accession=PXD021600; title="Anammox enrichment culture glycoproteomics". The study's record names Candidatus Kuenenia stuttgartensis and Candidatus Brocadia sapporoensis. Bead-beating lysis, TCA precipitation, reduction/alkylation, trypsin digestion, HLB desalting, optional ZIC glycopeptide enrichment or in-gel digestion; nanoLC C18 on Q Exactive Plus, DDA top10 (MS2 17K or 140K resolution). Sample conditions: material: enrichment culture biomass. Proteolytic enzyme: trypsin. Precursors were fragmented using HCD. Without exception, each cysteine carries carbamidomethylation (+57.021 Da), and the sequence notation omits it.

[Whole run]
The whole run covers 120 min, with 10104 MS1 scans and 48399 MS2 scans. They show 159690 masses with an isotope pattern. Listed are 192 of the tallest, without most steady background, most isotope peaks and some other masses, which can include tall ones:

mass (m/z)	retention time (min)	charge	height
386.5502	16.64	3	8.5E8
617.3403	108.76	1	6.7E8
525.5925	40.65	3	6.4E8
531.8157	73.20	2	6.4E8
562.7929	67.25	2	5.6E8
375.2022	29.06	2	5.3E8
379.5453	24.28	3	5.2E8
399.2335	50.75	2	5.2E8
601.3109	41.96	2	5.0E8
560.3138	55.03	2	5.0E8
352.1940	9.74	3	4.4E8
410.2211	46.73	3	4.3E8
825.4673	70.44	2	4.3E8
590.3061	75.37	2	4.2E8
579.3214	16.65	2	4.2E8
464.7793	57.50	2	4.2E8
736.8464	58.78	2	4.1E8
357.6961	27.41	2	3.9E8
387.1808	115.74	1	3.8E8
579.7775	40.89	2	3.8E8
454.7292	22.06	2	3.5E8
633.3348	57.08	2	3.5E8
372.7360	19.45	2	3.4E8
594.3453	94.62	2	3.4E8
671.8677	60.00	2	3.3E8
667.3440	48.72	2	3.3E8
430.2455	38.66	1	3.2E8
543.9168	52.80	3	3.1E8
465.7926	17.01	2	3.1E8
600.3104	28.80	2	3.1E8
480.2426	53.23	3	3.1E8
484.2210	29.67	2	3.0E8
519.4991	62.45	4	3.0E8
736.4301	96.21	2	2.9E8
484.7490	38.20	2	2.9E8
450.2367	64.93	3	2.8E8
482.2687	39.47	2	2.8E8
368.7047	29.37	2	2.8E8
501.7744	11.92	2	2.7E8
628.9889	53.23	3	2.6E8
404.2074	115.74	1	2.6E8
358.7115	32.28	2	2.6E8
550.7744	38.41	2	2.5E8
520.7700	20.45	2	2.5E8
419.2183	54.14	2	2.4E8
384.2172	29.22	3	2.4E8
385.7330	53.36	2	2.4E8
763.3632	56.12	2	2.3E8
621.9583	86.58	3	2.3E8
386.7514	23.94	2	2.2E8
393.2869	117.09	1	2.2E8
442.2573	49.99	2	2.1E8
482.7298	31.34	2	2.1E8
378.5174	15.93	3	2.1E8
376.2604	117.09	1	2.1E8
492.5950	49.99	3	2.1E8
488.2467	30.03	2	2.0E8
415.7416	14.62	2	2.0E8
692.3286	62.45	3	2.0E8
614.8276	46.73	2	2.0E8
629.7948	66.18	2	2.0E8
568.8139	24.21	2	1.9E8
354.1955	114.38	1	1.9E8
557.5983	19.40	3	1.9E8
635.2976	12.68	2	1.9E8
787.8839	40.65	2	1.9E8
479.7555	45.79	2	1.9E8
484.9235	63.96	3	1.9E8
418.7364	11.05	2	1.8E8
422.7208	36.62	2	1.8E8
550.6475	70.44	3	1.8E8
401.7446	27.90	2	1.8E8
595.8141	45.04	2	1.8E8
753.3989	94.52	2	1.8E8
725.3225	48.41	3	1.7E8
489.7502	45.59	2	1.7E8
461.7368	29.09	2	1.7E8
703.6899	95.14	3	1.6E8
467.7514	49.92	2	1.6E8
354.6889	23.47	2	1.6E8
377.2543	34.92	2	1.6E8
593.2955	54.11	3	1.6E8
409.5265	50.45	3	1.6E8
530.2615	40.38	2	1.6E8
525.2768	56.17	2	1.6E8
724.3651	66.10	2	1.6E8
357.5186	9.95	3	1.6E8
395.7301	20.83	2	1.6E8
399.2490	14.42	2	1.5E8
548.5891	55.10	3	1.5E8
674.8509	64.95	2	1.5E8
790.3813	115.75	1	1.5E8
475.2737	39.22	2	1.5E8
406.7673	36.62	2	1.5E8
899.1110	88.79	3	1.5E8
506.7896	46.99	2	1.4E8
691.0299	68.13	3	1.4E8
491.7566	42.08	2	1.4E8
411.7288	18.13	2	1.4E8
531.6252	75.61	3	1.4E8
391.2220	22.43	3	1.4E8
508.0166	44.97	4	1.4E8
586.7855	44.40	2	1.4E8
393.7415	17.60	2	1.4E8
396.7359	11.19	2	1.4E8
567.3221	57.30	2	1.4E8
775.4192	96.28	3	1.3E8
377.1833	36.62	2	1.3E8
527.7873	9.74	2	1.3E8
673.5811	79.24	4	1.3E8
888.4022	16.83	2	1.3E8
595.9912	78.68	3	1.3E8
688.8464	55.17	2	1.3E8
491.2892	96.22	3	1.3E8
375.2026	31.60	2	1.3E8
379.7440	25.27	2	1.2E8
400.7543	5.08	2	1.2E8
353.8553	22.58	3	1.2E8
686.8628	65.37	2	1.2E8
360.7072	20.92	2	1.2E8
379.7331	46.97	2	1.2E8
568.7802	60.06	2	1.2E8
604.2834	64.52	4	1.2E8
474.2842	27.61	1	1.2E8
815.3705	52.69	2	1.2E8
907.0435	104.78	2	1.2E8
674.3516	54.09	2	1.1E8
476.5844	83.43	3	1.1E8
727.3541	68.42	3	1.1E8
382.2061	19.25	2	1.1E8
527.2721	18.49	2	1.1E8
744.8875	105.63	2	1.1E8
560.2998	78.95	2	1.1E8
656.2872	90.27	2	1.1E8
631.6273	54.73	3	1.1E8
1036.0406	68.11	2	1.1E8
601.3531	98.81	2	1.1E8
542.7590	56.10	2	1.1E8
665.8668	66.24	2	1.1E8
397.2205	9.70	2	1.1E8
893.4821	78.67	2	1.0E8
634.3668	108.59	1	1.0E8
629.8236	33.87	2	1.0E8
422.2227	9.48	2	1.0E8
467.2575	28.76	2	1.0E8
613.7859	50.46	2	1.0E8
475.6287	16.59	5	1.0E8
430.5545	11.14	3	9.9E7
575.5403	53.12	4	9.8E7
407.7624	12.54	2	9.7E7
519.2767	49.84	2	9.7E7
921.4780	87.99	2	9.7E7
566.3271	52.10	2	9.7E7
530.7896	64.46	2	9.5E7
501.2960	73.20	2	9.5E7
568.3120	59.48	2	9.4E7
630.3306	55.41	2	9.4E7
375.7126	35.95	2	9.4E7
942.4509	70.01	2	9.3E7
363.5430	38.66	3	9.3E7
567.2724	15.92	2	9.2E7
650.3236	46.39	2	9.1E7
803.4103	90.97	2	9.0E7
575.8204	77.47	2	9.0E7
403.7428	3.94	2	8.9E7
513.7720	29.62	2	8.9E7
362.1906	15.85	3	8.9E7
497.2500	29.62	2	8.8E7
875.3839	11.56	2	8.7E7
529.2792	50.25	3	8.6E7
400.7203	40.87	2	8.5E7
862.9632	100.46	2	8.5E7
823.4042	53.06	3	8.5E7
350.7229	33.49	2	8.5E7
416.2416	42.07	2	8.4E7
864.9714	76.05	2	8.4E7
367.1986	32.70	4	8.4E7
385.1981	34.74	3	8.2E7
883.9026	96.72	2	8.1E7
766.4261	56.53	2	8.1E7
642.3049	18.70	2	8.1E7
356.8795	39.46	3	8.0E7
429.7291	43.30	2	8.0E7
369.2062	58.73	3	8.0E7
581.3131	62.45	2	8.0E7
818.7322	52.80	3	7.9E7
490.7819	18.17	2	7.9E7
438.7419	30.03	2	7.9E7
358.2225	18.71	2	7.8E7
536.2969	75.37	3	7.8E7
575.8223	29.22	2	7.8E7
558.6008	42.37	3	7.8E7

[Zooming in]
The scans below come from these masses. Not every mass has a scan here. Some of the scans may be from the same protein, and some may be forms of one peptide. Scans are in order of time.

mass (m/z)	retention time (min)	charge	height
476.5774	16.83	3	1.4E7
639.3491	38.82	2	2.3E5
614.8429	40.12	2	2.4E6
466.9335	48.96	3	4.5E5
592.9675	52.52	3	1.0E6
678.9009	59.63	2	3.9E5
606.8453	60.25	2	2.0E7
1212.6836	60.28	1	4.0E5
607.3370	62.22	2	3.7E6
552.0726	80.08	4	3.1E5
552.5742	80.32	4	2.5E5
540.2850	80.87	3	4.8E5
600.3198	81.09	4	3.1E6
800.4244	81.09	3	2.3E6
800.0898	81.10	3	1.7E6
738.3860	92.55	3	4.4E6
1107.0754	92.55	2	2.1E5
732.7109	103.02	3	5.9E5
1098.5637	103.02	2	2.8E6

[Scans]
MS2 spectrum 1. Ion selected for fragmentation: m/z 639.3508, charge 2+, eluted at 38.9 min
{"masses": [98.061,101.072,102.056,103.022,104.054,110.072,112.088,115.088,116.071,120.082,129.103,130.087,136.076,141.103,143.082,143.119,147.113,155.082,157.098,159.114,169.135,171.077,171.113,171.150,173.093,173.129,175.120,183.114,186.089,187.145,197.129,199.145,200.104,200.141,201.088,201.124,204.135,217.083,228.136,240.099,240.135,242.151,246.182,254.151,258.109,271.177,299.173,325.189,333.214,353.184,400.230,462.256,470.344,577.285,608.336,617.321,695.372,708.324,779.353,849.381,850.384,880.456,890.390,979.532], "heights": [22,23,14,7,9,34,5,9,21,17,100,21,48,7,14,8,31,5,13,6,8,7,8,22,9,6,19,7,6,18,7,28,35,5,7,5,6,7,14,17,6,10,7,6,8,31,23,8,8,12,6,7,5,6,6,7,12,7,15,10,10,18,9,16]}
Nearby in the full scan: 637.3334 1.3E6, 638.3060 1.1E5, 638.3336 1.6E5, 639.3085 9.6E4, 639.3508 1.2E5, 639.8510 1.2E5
Shortlist:
  AAGVVGQSGLQYK (0.99)
Peak assignments:
101.07,Imm-Q
115.09,a2
129.10,y1-18
130.09,y1-17
136.08,Imm-Y
143.08,b2
147.11,y1
200.10,b3
228.14,internal AGV
271.18,a4
299.17,b4
608.34,y5
695.37,y6
880.46,y8
979.53,y9

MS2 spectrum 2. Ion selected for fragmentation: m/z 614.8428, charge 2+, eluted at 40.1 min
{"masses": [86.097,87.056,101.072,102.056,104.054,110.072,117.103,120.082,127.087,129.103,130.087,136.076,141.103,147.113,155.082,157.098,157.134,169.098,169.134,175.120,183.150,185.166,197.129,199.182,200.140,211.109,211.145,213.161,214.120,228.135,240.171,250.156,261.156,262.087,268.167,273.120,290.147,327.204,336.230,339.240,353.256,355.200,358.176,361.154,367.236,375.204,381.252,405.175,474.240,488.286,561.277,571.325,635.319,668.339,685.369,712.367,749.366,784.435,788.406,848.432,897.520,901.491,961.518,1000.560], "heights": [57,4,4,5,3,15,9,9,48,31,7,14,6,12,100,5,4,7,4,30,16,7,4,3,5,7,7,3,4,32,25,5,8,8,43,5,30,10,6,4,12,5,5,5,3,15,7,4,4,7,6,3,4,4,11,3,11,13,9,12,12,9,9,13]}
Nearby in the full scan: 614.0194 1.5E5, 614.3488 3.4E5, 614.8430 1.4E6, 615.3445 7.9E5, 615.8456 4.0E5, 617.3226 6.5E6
Shortlist:
  GPILVNM(ox)INNK (0.99)
Peak assignments:
86.10,Imm-L/I
87.06,Imm-N
104.05,Imm-M
127.09,a2
129.10,y1-18
130.09,y1-17
147.11,y1
155.08,b2
183.15,internal PI-28
185.17,internal LV-28
200.14,internal IN-28
211.15,internal PI
213.16,internal LV
214.12,internal VN
228.14,internal IN
240.17,a3
250.16,b3-18
261.16,y2
262.09,internal NM(ox)
268.17,b3
327.20,internal LVN
353.26,a4
358.18,y3-17
361.15,internal VNM(ox)
375.20,y3
381.25,b4
474.24,internal LVNM(ox)
488.29,y4
571.33,y5-64
635.32,y5
685.37,y6-64
749.37,y6
784.44,y7-64
848.43,y7
897.52,y8-64
961.52,y8

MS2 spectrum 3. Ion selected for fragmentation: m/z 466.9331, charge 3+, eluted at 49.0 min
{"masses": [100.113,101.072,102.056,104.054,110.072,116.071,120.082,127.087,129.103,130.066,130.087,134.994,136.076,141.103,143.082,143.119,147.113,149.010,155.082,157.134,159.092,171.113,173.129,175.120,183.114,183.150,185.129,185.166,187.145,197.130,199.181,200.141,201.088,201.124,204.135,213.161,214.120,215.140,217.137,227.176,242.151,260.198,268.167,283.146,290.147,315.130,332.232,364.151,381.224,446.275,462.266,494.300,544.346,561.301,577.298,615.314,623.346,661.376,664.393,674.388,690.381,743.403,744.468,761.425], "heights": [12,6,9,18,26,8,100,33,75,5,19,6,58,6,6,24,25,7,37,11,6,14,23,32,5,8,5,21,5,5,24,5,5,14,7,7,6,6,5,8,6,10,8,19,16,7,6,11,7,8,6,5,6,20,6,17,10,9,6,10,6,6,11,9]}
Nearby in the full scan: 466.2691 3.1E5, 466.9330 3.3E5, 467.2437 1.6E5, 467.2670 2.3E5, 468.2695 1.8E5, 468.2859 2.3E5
Against scan 2, the neutral mass is about 170.11 Da heavier. The peaks in common include scan 2's b2, b3 and y1.
Shortlist:
  GPILVNMIN(deam)NKGK (0.90)
  GPILVNMINN(deam)KGK (0.05)
Too few site-determining ions to place the modification firmly.
Peak assignments under the best match:
104.05,Imm-M
127.09,a2
129.10,y1-18
130.09,y1-17
147.11,y1
155.08,b2
204.14,y2
268.17,b3
332.23,y3
446.28,y4
561.30,y5
674.39,y6

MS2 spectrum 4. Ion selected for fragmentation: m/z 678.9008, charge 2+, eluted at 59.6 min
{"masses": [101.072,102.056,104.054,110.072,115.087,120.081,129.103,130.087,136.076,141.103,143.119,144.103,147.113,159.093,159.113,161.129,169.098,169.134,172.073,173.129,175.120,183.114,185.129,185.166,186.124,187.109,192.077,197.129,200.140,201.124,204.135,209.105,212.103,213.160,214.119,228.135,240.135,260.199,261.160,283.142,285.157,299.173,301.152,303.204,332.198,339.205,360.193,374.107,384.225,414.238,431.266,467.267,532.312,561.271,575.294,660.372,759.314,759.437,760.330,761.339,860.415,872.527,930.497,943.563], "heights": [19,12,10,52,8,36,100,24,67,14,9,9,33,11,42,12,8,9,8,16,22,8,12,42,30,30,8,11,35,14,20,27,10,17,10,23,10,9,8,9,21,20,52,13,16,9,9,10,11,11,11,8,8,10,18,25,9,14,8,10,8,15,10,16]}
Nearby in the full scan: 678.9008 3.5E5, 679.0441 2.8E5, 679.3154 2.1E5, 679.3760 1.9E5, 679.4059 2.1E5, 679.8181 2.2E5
Shortlist:
  SVNIAIVGATGAVGK (0.99)
Peak assignments:
129.10,y1-18
130.09,y1-17
147.11,y1
159.11,a2
169.10,b2-18
186.12,y2-18
187.11,b2
204.14,y2
228.14,internal VGA
283.14,b3-18
285.16,internal GAVG
299.17,internal NIA
301.15,b3
303.20,y3
414.24,b4
431.27,y5
467.27,b5-18
532.31,y6
660.37,y8
759.44,y9
872.53,y10
943.56,y11

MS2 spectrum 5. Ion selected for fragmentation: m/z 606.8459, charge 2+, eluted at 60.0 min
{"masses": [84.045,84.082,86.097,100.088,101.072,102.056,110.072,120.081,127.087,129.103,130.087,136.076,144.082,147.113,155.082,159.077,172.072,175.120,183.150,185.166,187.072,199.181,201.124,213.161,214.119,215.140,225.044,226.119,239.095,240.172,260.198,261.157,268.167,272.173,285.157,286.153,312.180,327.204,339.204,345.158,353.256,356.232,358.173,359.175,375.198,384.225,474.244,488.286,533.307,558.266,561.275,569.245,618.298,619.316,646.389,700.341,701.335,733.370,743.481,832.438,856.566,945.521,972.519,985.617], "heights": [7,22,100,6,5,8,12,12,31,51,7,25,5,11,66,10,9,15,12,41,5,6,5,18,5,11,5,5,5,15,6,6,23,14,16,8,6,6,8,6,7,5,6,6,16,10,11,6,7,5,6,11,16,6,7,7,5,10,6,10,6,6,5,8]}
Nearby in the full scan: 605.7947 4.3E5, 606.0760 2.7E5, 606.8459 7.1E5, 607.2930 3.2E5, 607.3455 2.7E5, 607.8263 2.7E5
Compared with scan 2, this peptide measures about 15.99 Da lighter. The peaks in common include scan 2's b2, b3, y1, y2, y3 and y4. Shifted by that mass: scan 2's y6 to 733.37, y7 to 832.44, y8 to 945.52.
Shortlist:
  GPILVNMINNK (0.99)
Peak assignments:
84.08,Imm-K-17
86.10,Imm-L/I
127.09,a2
129.10,y1-18
130.09,y1-17
147.11,y1
155.08,b2
240.17,a3
261.16,y2
268.17,b3
327.20,internal LVN
345.16,internal VNM
358.17,y3-17
359.18,internal NMI
375.20,y3
488.29,y4
733.37,y6
832.44,y7
945.52,y8

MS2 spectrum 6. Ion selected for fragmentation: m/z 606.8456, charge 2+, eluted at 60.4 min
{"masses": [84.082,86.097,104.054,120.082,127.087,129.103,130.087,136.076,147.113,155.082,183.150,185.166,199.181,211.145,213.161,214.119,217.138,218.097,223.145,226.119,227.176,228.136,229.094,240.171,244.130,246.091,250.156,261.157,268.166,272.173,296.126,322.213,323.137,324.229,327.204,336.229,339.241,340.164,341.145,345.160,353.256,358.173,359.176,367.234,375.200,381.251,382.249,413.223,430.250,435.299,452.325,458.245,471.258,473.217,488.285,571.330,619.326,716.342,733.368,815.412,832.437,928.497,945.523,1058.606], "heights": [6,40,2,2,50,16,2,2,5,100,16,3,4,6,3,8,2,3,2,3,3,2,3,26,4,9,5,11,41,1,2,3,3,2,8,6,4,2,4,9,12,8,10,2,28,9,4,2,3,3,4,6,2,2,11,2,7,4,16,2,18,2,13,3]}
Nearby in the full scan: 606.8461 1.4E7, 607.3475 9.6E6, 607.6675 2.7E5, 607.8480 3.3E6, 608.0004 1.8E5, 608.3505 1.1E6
The same precursor as scan 5 and at about the same time. The peaks in common include scan 5's b3, y1, y2, y3, y4, y6, y7 and y8.
Shortlist:
  GPILVNMINNK (0.99)
Peak assignments:
84.08,Imm-K-17
86.10,Imm-L/I
104.05,Imm-M
127.09,a2
129.10,y1-18
130.09,y1-17
147.11,y1
155.08,b2
183.15,internal PI-28
185.17,internal LV-28
199.18,internal IL-28
211.15,internal PI
213.16,internal LV
214.12,internal VN
218.10,internal NM-28
227.18,internal IL
228.14,internal IN
229.09,internal NN
240.17,a3
244.13,y2-17
246.09,internal NM
250.16,b3-18
261.16,y2
268.17,b3
324.23,internal PIL
327.20,internal LVN
345.16,internal VNM
353.26,a4
358.17,y3-17
359.18,internal NMI
375.20,y3
381.25,b4
458.25,internal LVNM
471.26,y4-17
473.22,internal NMIN
488.29,y4
619.33,y5
716.34,y6-17
733.37,y6
815.41,y7-17
832.44,y7
928.50,y8-17
945.52,y8
1058.61,y9

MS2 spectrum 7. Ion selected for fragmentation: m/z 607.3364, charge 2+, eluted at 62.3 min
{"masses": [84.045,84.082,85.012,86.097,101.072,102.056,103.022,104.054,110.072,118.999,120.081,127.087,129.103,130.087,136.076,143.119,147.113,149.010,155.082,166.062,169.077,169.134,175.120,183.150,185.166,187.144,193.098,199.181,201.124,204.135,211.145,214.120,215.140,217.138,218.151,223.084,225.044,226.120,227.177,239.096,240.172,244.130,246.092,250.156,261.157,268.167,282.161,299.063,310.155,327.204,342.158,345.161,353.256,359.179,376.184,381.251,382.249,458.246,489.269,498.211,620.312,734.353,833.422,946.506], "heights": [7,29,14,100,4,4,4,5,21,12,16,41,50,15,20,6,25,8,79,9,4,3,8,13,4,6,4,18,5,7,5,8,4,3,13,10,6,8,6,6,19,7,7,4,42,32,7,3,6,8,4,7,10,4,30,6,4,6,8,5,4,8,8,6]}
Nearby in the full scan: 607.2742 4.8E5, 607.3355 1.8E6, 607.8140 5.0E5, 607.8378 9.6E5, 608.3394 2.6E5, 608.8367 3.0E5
Compared with scan 5, this peptide measures about 0.98 Da heavier. The peaks in common include scan 5's b2, b3, y1 and y2. Moved by the same mass: that scan's y3 to 376.18, y4 to 489.27, y6 to 734.35, y7 to 833.42, y8 to 946.51.
Shortlist:
  GPILVNMIN(deam)NK (0.98)
Peak assignments:
84.08,Imm-K-17
86.10,Imm-L/I
104.05,Imm-M
127.09,a2
129.10,y1-18
130.09,y1-17
147.11,y1
155.08,b2
183.15,internal PI-28
199.18,internal IL-28
211.15,internal PI
214.12,internal VN
227.18,internal IL
240.17,a3
244.13,y2-17
246.09,internal NM
250.16,b3-18
261.16,y2
268.17,b3
327.20,internal LVN
345.16,internal VNM
353.26,a4
359.18,internal NMI
376.18,y3
381.25,b4
458.25,internal LVNM
489.27,y4
620.31,y5
734.35,y6
833.42,y7
946.51,y8

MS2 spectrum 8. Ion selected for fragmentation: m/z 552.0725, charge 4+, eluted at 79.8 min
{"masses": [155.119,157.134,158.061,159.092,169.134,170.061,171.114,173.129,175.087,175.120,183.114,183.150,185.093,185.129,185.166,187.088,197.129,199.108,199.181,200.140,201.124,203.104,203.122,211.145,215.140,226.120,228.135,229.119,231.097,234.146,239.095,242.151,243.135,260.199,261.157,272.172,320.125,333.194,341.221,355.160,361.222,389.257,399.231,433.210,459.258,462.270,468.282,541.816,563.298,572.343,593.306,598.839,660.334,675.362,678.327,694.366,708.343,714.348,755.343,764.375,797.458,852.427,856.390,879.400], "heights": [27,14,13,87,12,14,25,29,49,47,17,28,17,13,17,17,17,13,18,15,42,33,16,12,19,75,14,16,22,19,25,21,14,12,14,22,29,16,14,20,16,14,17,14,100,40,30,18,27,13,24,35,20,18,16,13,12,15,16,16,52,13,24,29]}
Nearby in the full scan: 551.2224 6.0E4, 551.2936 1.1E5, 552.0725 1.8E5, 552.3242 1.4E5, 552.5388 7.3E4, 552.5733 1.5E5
Shortlist:
  KLFPHQIAFNVLPQIPQSK (0.90)
Peak assignments:
234.15,y2
389.26,b3
399.23,y7^2
459.26,y4
468.28,b8^2
541.82,b9^2
572.34,y5
598.84,b10^2
797.46,y7

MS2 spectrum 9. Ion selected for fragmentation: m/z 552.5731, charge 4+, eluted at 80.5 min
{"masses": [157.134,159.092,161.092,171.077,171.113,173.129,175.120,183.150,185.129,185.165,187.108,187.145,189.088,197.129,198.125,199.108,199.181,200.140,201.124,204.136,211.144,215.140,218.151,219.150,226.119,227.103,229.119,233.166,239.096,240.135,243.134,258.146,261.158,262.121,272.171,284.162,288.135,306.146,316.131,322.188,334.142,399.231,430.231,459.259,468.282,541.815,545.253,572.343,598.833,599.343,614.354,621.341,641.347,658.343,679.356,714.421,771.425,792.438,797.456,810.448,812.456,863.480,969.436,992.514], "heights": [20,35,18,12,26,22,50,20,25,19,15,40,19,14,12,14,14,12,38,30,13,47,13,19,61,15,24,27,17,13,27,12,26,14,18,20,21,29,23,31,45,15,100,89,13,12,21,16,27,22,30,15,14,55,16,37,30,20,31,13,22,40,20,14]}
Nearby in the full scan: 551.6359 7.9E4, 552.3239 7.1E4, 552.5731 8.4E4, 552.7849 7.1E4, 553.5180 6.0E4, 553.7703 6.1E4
Shortlist:
  KLFPHQIAFNVLPQIPQSK isolated at M+2 (0.80)
  another sequence or form (0.20)
Peak assignments:
399.23,y7^2
459.26,y4
468.28,b8^2
541.82,b9^2
572.34,y5
598.83,b10^2
797.46,y7

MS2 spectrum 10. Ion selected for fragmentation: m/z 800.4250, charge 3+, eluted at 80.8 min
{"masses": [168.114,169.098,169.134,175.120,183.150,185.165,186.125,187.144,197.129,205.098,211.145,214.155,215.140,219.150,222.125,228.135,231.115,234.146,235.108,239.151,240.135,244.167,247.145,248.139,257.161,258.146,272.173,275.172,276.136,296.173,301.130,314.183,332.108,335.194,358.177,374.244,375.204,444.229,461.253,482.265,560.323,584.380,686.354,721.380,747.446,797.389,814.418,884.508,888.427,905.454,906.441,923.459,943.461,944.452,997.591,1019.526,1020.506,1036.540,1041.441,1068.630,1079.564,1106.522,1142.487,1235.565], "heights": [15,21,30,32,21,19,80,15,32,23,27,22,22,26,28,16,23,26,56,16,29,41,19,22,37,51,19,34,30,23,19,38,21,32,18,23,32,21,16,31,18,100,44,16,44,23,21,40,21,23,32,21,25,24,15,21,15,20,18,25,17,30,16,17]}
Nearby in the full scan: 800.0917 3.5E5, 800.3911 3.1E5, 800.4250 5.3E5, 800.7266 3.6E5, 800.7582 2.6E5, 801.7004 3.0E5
Shortlist:
  GKQFVLTDDYYALHYPLVQK isolated at M+1 (0.99)
Peak assignments:
168.11,b2-18
169.10,b2-17
186.13,b2
222.13,b4-18^2
244.17,y4^2
257.16,y2-18
258.15,y2-17
275.17,y2
296.17,b3-18
314.18,b3
374.24,y3
375.20,internal QFV
444.23,b4-17
461.25,b4
560.32,b5
584.38,y5
747.45,y6
884.51,y7
997.59,y8
1068.63,y9

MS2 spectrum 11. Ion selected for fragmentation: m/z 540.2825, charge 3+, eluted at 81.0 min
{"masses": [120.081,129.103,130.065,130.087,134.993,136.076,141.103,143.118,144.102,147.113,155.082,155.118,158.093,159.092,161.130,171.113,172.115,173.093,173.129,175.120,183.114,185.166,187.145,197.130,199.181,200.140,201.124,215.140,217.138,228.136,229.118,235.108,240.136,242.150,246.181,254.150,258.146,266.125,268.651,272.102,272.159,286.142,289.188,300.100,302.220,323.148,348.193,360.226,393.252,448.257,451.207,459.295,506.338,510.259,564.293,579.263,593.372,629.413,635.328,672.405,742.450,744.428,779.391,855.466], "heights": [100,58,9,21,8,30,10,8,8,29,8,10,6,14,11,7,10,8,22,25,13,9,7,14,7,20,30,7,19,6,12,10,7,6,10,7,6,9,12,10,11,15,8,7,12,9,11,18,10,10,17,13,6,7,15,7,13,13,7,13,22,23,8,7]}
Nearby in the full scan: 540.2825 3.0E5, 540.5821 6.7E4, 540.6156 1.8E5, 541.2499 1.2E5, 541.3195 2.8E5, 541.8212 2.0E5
Shortlist:
  NAHQIAEDFSLFVK (0.99)
Peak assignments:
120.08,Imm-F
129.10,y1-18
130.09,y1-17
147.11,y1
158.09,a2
197.13,y3^2
246.18,y2
323.15,b3
348.19,internal FSL
393.25,y3
451.21,b4
506.34,y4
564.29,b5
593.37,y5
635.33,b6
855.47,y7

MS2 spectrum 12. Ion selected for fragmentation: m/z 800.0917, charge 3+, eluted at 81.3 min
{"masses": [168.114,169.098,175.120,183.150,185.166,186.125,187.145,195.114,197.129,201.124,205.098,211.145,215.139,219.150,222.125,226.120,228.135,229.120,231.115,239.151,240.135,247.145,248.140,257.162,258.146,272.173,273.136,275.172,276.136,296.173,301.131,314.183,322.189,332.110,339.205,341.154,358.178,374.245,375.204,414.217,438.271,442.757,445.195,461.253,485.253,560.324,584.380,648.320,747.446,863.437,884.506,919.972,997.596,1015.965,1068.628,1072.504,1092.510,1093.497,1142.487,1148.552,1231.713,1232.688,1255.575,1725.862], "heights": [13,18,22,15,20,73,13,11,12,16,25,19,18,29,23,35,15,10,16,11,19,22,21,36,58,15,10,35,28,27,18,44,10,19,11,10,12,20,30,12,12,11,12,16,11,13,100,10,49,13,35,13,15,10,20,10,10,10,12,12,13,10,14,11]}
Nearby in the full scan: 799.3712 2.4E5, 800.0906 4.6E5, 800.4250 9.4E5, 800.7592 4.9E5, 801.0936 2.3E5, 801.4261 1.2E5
Shortlist:
  GKQFVLTDDYYALHYPLVQK (0.99)
Peak assignments:
168.11,b2-18
169.10,b2-17
183.15,internal PL-28
186.13,b2
187.15,internal LT-28
197.13,internal LT-18
211.15,internal PL
215.14,internal LT
219.15,internal FV-28
222.13,b4-18^2
228.14,internal VQ
247.15,internal FV
248.14,internal QF-28
257.16,y2-18
258.15,y2-17
273.14,internal HY-28
275.17,y2
276.14,internal QF
296.17,b3-18
301.13,internal HY
314.18,b3
322.19,internal ALH
332.11,internal TDD
374.25,y3
375.20,internal QFV
414.22,internal LHY
438.27,internal PLVQ
442.76,y7^2
445.20,internal LTDD
461.25,b4
485.25,internal YALH
560.32,b5
584.38,y5
747.45,y6
863.44,y14^2
884.51,y7
919.97,y15^2
997.60,y8
1068.63,y9
1725.86,y14

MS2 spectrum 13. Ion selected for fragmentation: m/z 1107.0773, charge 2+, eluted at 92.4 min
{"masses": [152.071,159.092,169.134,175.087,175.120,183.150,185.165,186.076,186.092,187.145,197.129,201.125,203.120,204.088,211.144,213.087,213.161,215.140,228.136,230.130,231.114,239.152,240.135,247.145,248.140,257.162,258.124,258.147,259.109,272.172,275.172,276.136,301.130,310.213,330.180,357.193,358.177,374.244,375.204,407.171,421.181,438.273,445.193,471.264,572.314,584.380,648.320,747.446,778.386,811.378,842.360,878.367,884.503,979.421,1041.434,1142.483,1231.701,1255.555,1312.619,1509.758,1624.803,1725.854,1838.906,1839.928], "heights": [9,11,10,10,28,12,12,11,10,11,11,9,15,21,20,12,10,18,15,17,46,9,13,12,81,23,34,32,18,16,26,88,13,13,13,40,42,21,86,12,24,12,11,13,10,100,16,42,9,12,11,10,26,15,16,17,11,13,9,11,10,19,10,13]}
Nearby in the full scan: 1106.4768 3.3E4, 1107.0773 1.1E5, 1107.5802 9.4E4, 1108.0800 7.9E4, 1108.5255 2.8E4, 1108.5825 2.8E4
Compared with scan 12, the neutral mass is about 185.11 Da lighter. The peaks in common include that scan's y2, y3, y5, y6, y7 and y14. Shifted by that mass: scan 12's b4 to 276.14 (b2 here), b5 to 375.20 (b3 here).
Shortlist:
  QFVLTDDYYALHYPLVQK (0.99)
Peak assignments:
183.15,internal PL-28
185.17,internal VL-28
187.15,internal LT-28
197.13,internal LT-18
211.14,internal PL
213.16,internal VL
215.14,internal LT
228.14,internal VQ
247.15,internal FV
248.14,a2
257.16,y2-18
258.12,b2-18
258.15,y2-17
259.11,b2-17
275.17,y2
276.14,b2
301.13,internal HY
310.21,internal PLV
357.19,b3-18
358.18,b3-17
374.24,y3
375.20,b3
438.27,internal PLVQ
445.19,internal LTDD
471.26,b4-17
572.31,b5-17
584.38,y5
747.45,y6
884.50,y7
1231.70,y10
1312.62,b11-17
1509.76,y12
1624.80,y13
1725.85,y14
1838.91,y15
1839.93,b15

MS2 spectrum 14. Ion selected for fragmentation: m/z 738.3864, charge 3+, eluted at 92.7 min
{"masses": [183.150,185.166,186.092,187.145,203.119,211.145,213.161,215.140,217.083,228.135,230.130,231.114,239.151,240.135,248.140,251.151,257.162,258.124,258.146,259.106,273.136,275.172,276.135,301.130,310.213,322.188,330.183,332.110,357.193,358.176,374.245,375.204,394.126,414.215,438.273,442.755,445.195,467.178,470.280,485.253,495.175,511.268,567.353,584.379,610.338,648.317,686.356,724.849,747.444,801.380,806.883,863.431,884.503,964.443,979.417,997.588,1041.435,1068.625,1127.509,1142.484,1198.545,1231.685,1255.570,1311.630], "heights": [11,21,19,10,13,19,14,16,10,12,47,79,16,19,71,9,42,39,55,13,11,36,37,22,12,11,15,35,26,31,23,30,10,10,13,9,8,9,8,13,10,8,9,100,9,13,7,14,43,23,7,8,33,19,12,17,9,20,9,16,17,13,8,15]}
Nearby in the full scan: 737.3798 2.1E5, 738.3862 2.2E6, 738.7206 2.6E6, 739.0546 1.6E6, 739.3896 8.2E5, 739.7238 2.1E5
Same neutral mass as scan 13, at another charge and at about the same time. Recurring here: that scan's b2, b3, y2, y3, y5, y6, y7 and y10.
Shortlist:
  QFVLTDDYYALHYPLVQK (0.99)
Peak assignments:
183.15,internal PL-28
185.17,internal VL-28
187.15,internal LT-28
211.15,internal PL
213.16,internal VL
215.14,internal LT
217.08,internal TD
228.14,internal VQ
248.14,a2
251.15,internal LH
257.16,y2-18
258.12,b2-18
258.15,y2-17
259.11,b2-17
273.14,internal HY-28
275.17,y2
276.14,b2
301.13,internal HY
310.21,internal PLV
322.19,internal ALH
332.11,internal TDD
357.19,b3-18
358.18,b3-17
374.25,y3
375.20,b3
394.13,internal DDY
414.22,internal LHY
438.27,internal PLVQ
442.76,y7^2
445.20,internal LTDD
470.28,b4-18
485.25,internal YALH
495.18,internal TDDY
511.27,internal LHYP
567.35,y5-17
584.38,y5
686.36,b6-18
724.85,b12-18^2
747.44,y6
801.38,b7-18
863.43,y14^2
884.50,y7
964.44,b8-18
997.59,y8
1068.63,y9
1127.51,b9-18
1198.55,b10-18
1231.69,y10
1311.63,b11-18

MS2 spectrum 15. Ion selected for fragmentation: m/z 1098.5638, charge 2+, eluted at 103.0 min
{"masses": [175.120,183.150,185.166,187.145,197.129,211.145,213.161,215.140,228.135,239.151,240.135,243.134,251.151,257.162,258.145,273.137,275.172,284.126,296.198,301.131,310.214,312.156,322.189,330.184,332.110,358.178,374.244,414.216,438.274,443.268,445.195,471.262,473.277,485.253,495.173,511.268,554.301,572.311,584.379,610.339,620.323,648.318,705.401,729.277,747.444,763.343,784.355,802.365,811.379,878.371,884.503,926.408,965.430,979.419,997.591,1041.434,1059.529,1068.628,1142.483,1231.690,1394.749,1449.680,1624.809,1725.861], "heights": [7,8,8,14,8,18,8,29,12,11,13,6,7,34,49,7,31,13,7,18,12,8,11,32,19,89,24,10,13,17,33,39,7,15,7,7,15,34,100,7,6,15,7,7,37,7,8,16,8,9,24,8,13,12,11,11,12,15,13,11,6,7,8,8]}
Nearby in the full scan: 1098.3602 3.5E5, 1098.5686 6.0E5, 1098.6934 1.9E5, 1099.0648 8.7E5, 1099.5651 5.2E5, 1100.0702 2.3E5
Against scan 14, the neutral mass is about 17.02 Da lighter. The peaks in common include that scan's y2, y3, y5, y6, y7, y8, y9 and y10. Moved by the same mass: that scan's b3 to 358.18.
Shortlist:
  (pyro)-QFVLTDDYYALHYPLVQK (0.99)
Peak assignments:
183.15,internal PL-28
185.17,internal VL-28
187.15,internal LT-28
197.13,internal LT-18
211.15,internal PL
213.16,internal VL
215.14,internal LT
228.14,internal VQ
251.15,internal LH
257.16,y2-18
258.15,y2-17
273.14,internal HY-28
275.17,y2
301.13,internal HY
310.21,internal PLV
322.19,internal ALH
330.18,a3
332.11,internal TDD
358.18,b3
374.24,y3
414.22,internal LHY
438.27,internal PLVQ
443.27,a4
445.20,internal LTDD
471.26,b4
473.28,internal YPLV
485.25,internal YALH
495.17,internal TDDY
511.27,internal LHYP
554.30,b5-18
572.31,b5
584.38,y5
747.44,y6
784.36,b7-18
802.37,b7
884.50,y7
965.43,b8
997.59,y8
1068.63,y9
1231.69,y10
1394.75,y11
1449.68,b12
1624.81,y13
1725.86,y14

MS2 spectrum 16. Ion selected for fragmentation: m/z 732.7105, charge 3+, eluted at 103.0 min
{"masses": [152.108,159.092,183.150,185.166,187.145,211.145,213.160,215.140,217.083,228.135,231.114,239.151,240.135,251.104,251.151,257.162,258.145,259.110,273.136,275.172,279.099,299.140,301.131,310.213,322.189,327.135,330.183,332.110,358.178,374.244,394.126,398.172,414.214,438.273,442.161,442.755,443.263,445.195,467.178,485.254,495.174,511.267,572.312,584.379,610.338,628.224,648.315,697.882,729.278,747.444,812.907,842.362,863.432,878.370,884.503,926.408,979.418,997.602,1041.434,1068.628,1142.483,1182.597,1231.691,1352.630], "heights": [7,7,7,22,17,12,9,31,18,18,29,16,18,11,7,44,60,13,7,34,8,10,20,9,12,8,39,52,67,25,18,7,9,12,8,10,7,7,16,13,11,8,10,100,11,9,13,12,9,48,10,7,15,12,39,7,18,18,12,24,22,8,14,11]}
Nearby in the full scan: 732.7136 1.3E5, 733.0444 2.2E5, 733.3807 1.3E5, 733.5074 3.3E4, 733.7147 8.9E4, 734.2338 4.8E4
Same neutral mass as scan 15, at another charge and at about the same time. Shared peaks include scan 15's b5, y2, y3, y5, y6, y7, y9 and y10.
Shortlist:
  (pyro)-QFVLTDDYYALHYPLVQK (0.99)
Peak assignments:
183.15,internal PL-28
185.17,internal VL-28
187.15,internal LT-28
211.15,internal PL
213.16,internal VL
215.14,internal LT
217.08,internal TD
228.14,internal VQ
231.11,a2
251.10,internal DY-28
251.15,internal LH
257.16,y2-18
258.15,y2-17
259.11,b2
273.14,internal HY-28
275.17,y2
279.10,internal DY
299.14,internal YY-28
301.13,internal HY
310.21,internal PLV
322.19,internal ALH
327.14,internal YY
330.18,a3
332.11,internal TDD
358.18,b3
374.24,y3
394.13,internal DDY
398.17,internal YYA
414.21,internal LHY
438.27,internal PLVQ
442.16,internal DYY
442.76,y7^2
445.20,internal LTDD
485.25,internal YALH
495.17,internal TDDY
511.27,internal LHYP
572.31,b5
584.38,y5
697.88,y11^2
747.44,y6
812.91,y13^2
863.43,y14^2
884.50,y7
1068.63,y9
1231.69,y10

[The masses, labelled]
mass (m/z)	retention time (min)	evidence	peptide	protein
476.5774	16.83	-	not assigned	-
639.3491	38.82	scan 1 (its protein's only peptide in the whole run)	AAGVVGQSGLQYK	mnmG (rests on one peptide)
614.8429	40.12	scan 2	GPILVNM(ox)INNK	fliW
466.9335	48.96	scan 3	GPILVNMIN(deam)NKGK (site uncertain)	fliW
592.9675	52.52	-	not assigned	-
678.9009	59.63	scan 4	SVNIAIVGATGAVGK	asd
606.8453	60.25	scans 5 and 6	GPILVNMINNK	fliW
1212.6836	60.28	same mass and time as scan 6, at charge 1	GPILVNMINNK	fliW
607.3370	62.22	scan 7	GPILVNMIN(deam)NK	fliW
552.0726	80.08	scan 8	KLFPHQIAFNVLPQIPQSK	asd
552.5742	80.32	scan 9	KLFPHQIAFNVLPQIPQSK isolated at M+2 (uncertain)	asd, if the peptide is right
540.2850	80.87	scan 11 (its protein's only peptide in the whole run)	NAHQIAEDFSLFVK	rfbA (rests on one peptide)
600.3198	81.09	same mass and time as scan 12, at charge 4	GKQFVLTDDYYALHYPLVQK	fliW
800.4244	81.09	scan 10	GKQFVLTDDYYALHYPLVQK isolated at M+1	fliW
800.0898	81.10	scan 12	GKQFVLTDDYYALHYPLVQK	fliW
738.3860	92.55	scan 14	QFVLTDDYYALHYPLVQK	fliW
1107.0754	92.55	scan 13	QFVLTDDYYALHYPLVQK	fliW
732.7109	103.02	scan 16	(pyro)-QFVLTDDYYALHYPLVQK	fliW
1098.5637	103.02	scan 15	(pyro)-QFVLTDDYYALHYPLVQK	fliW

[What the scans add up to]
- Scans 2, 3, 5, 6, 7, 10, 12, 13, 14, 15 and 16: 4 peptides of Flagellar assembly factor FliW (fliW, Q1Q2S4, Kuenenia stuttgartiensis). These scans cover residues 117-147 of its 149 residues.
- Scans 4 and 8: 2 peptides of Aspartate-semialdehyde dehydrogenase (asd, Q1Q2L9, Kuenenia stuttgartiensis). These scans cover residues 13-27 and 196-214 of its 346 residues. Scan 9 may belong here too.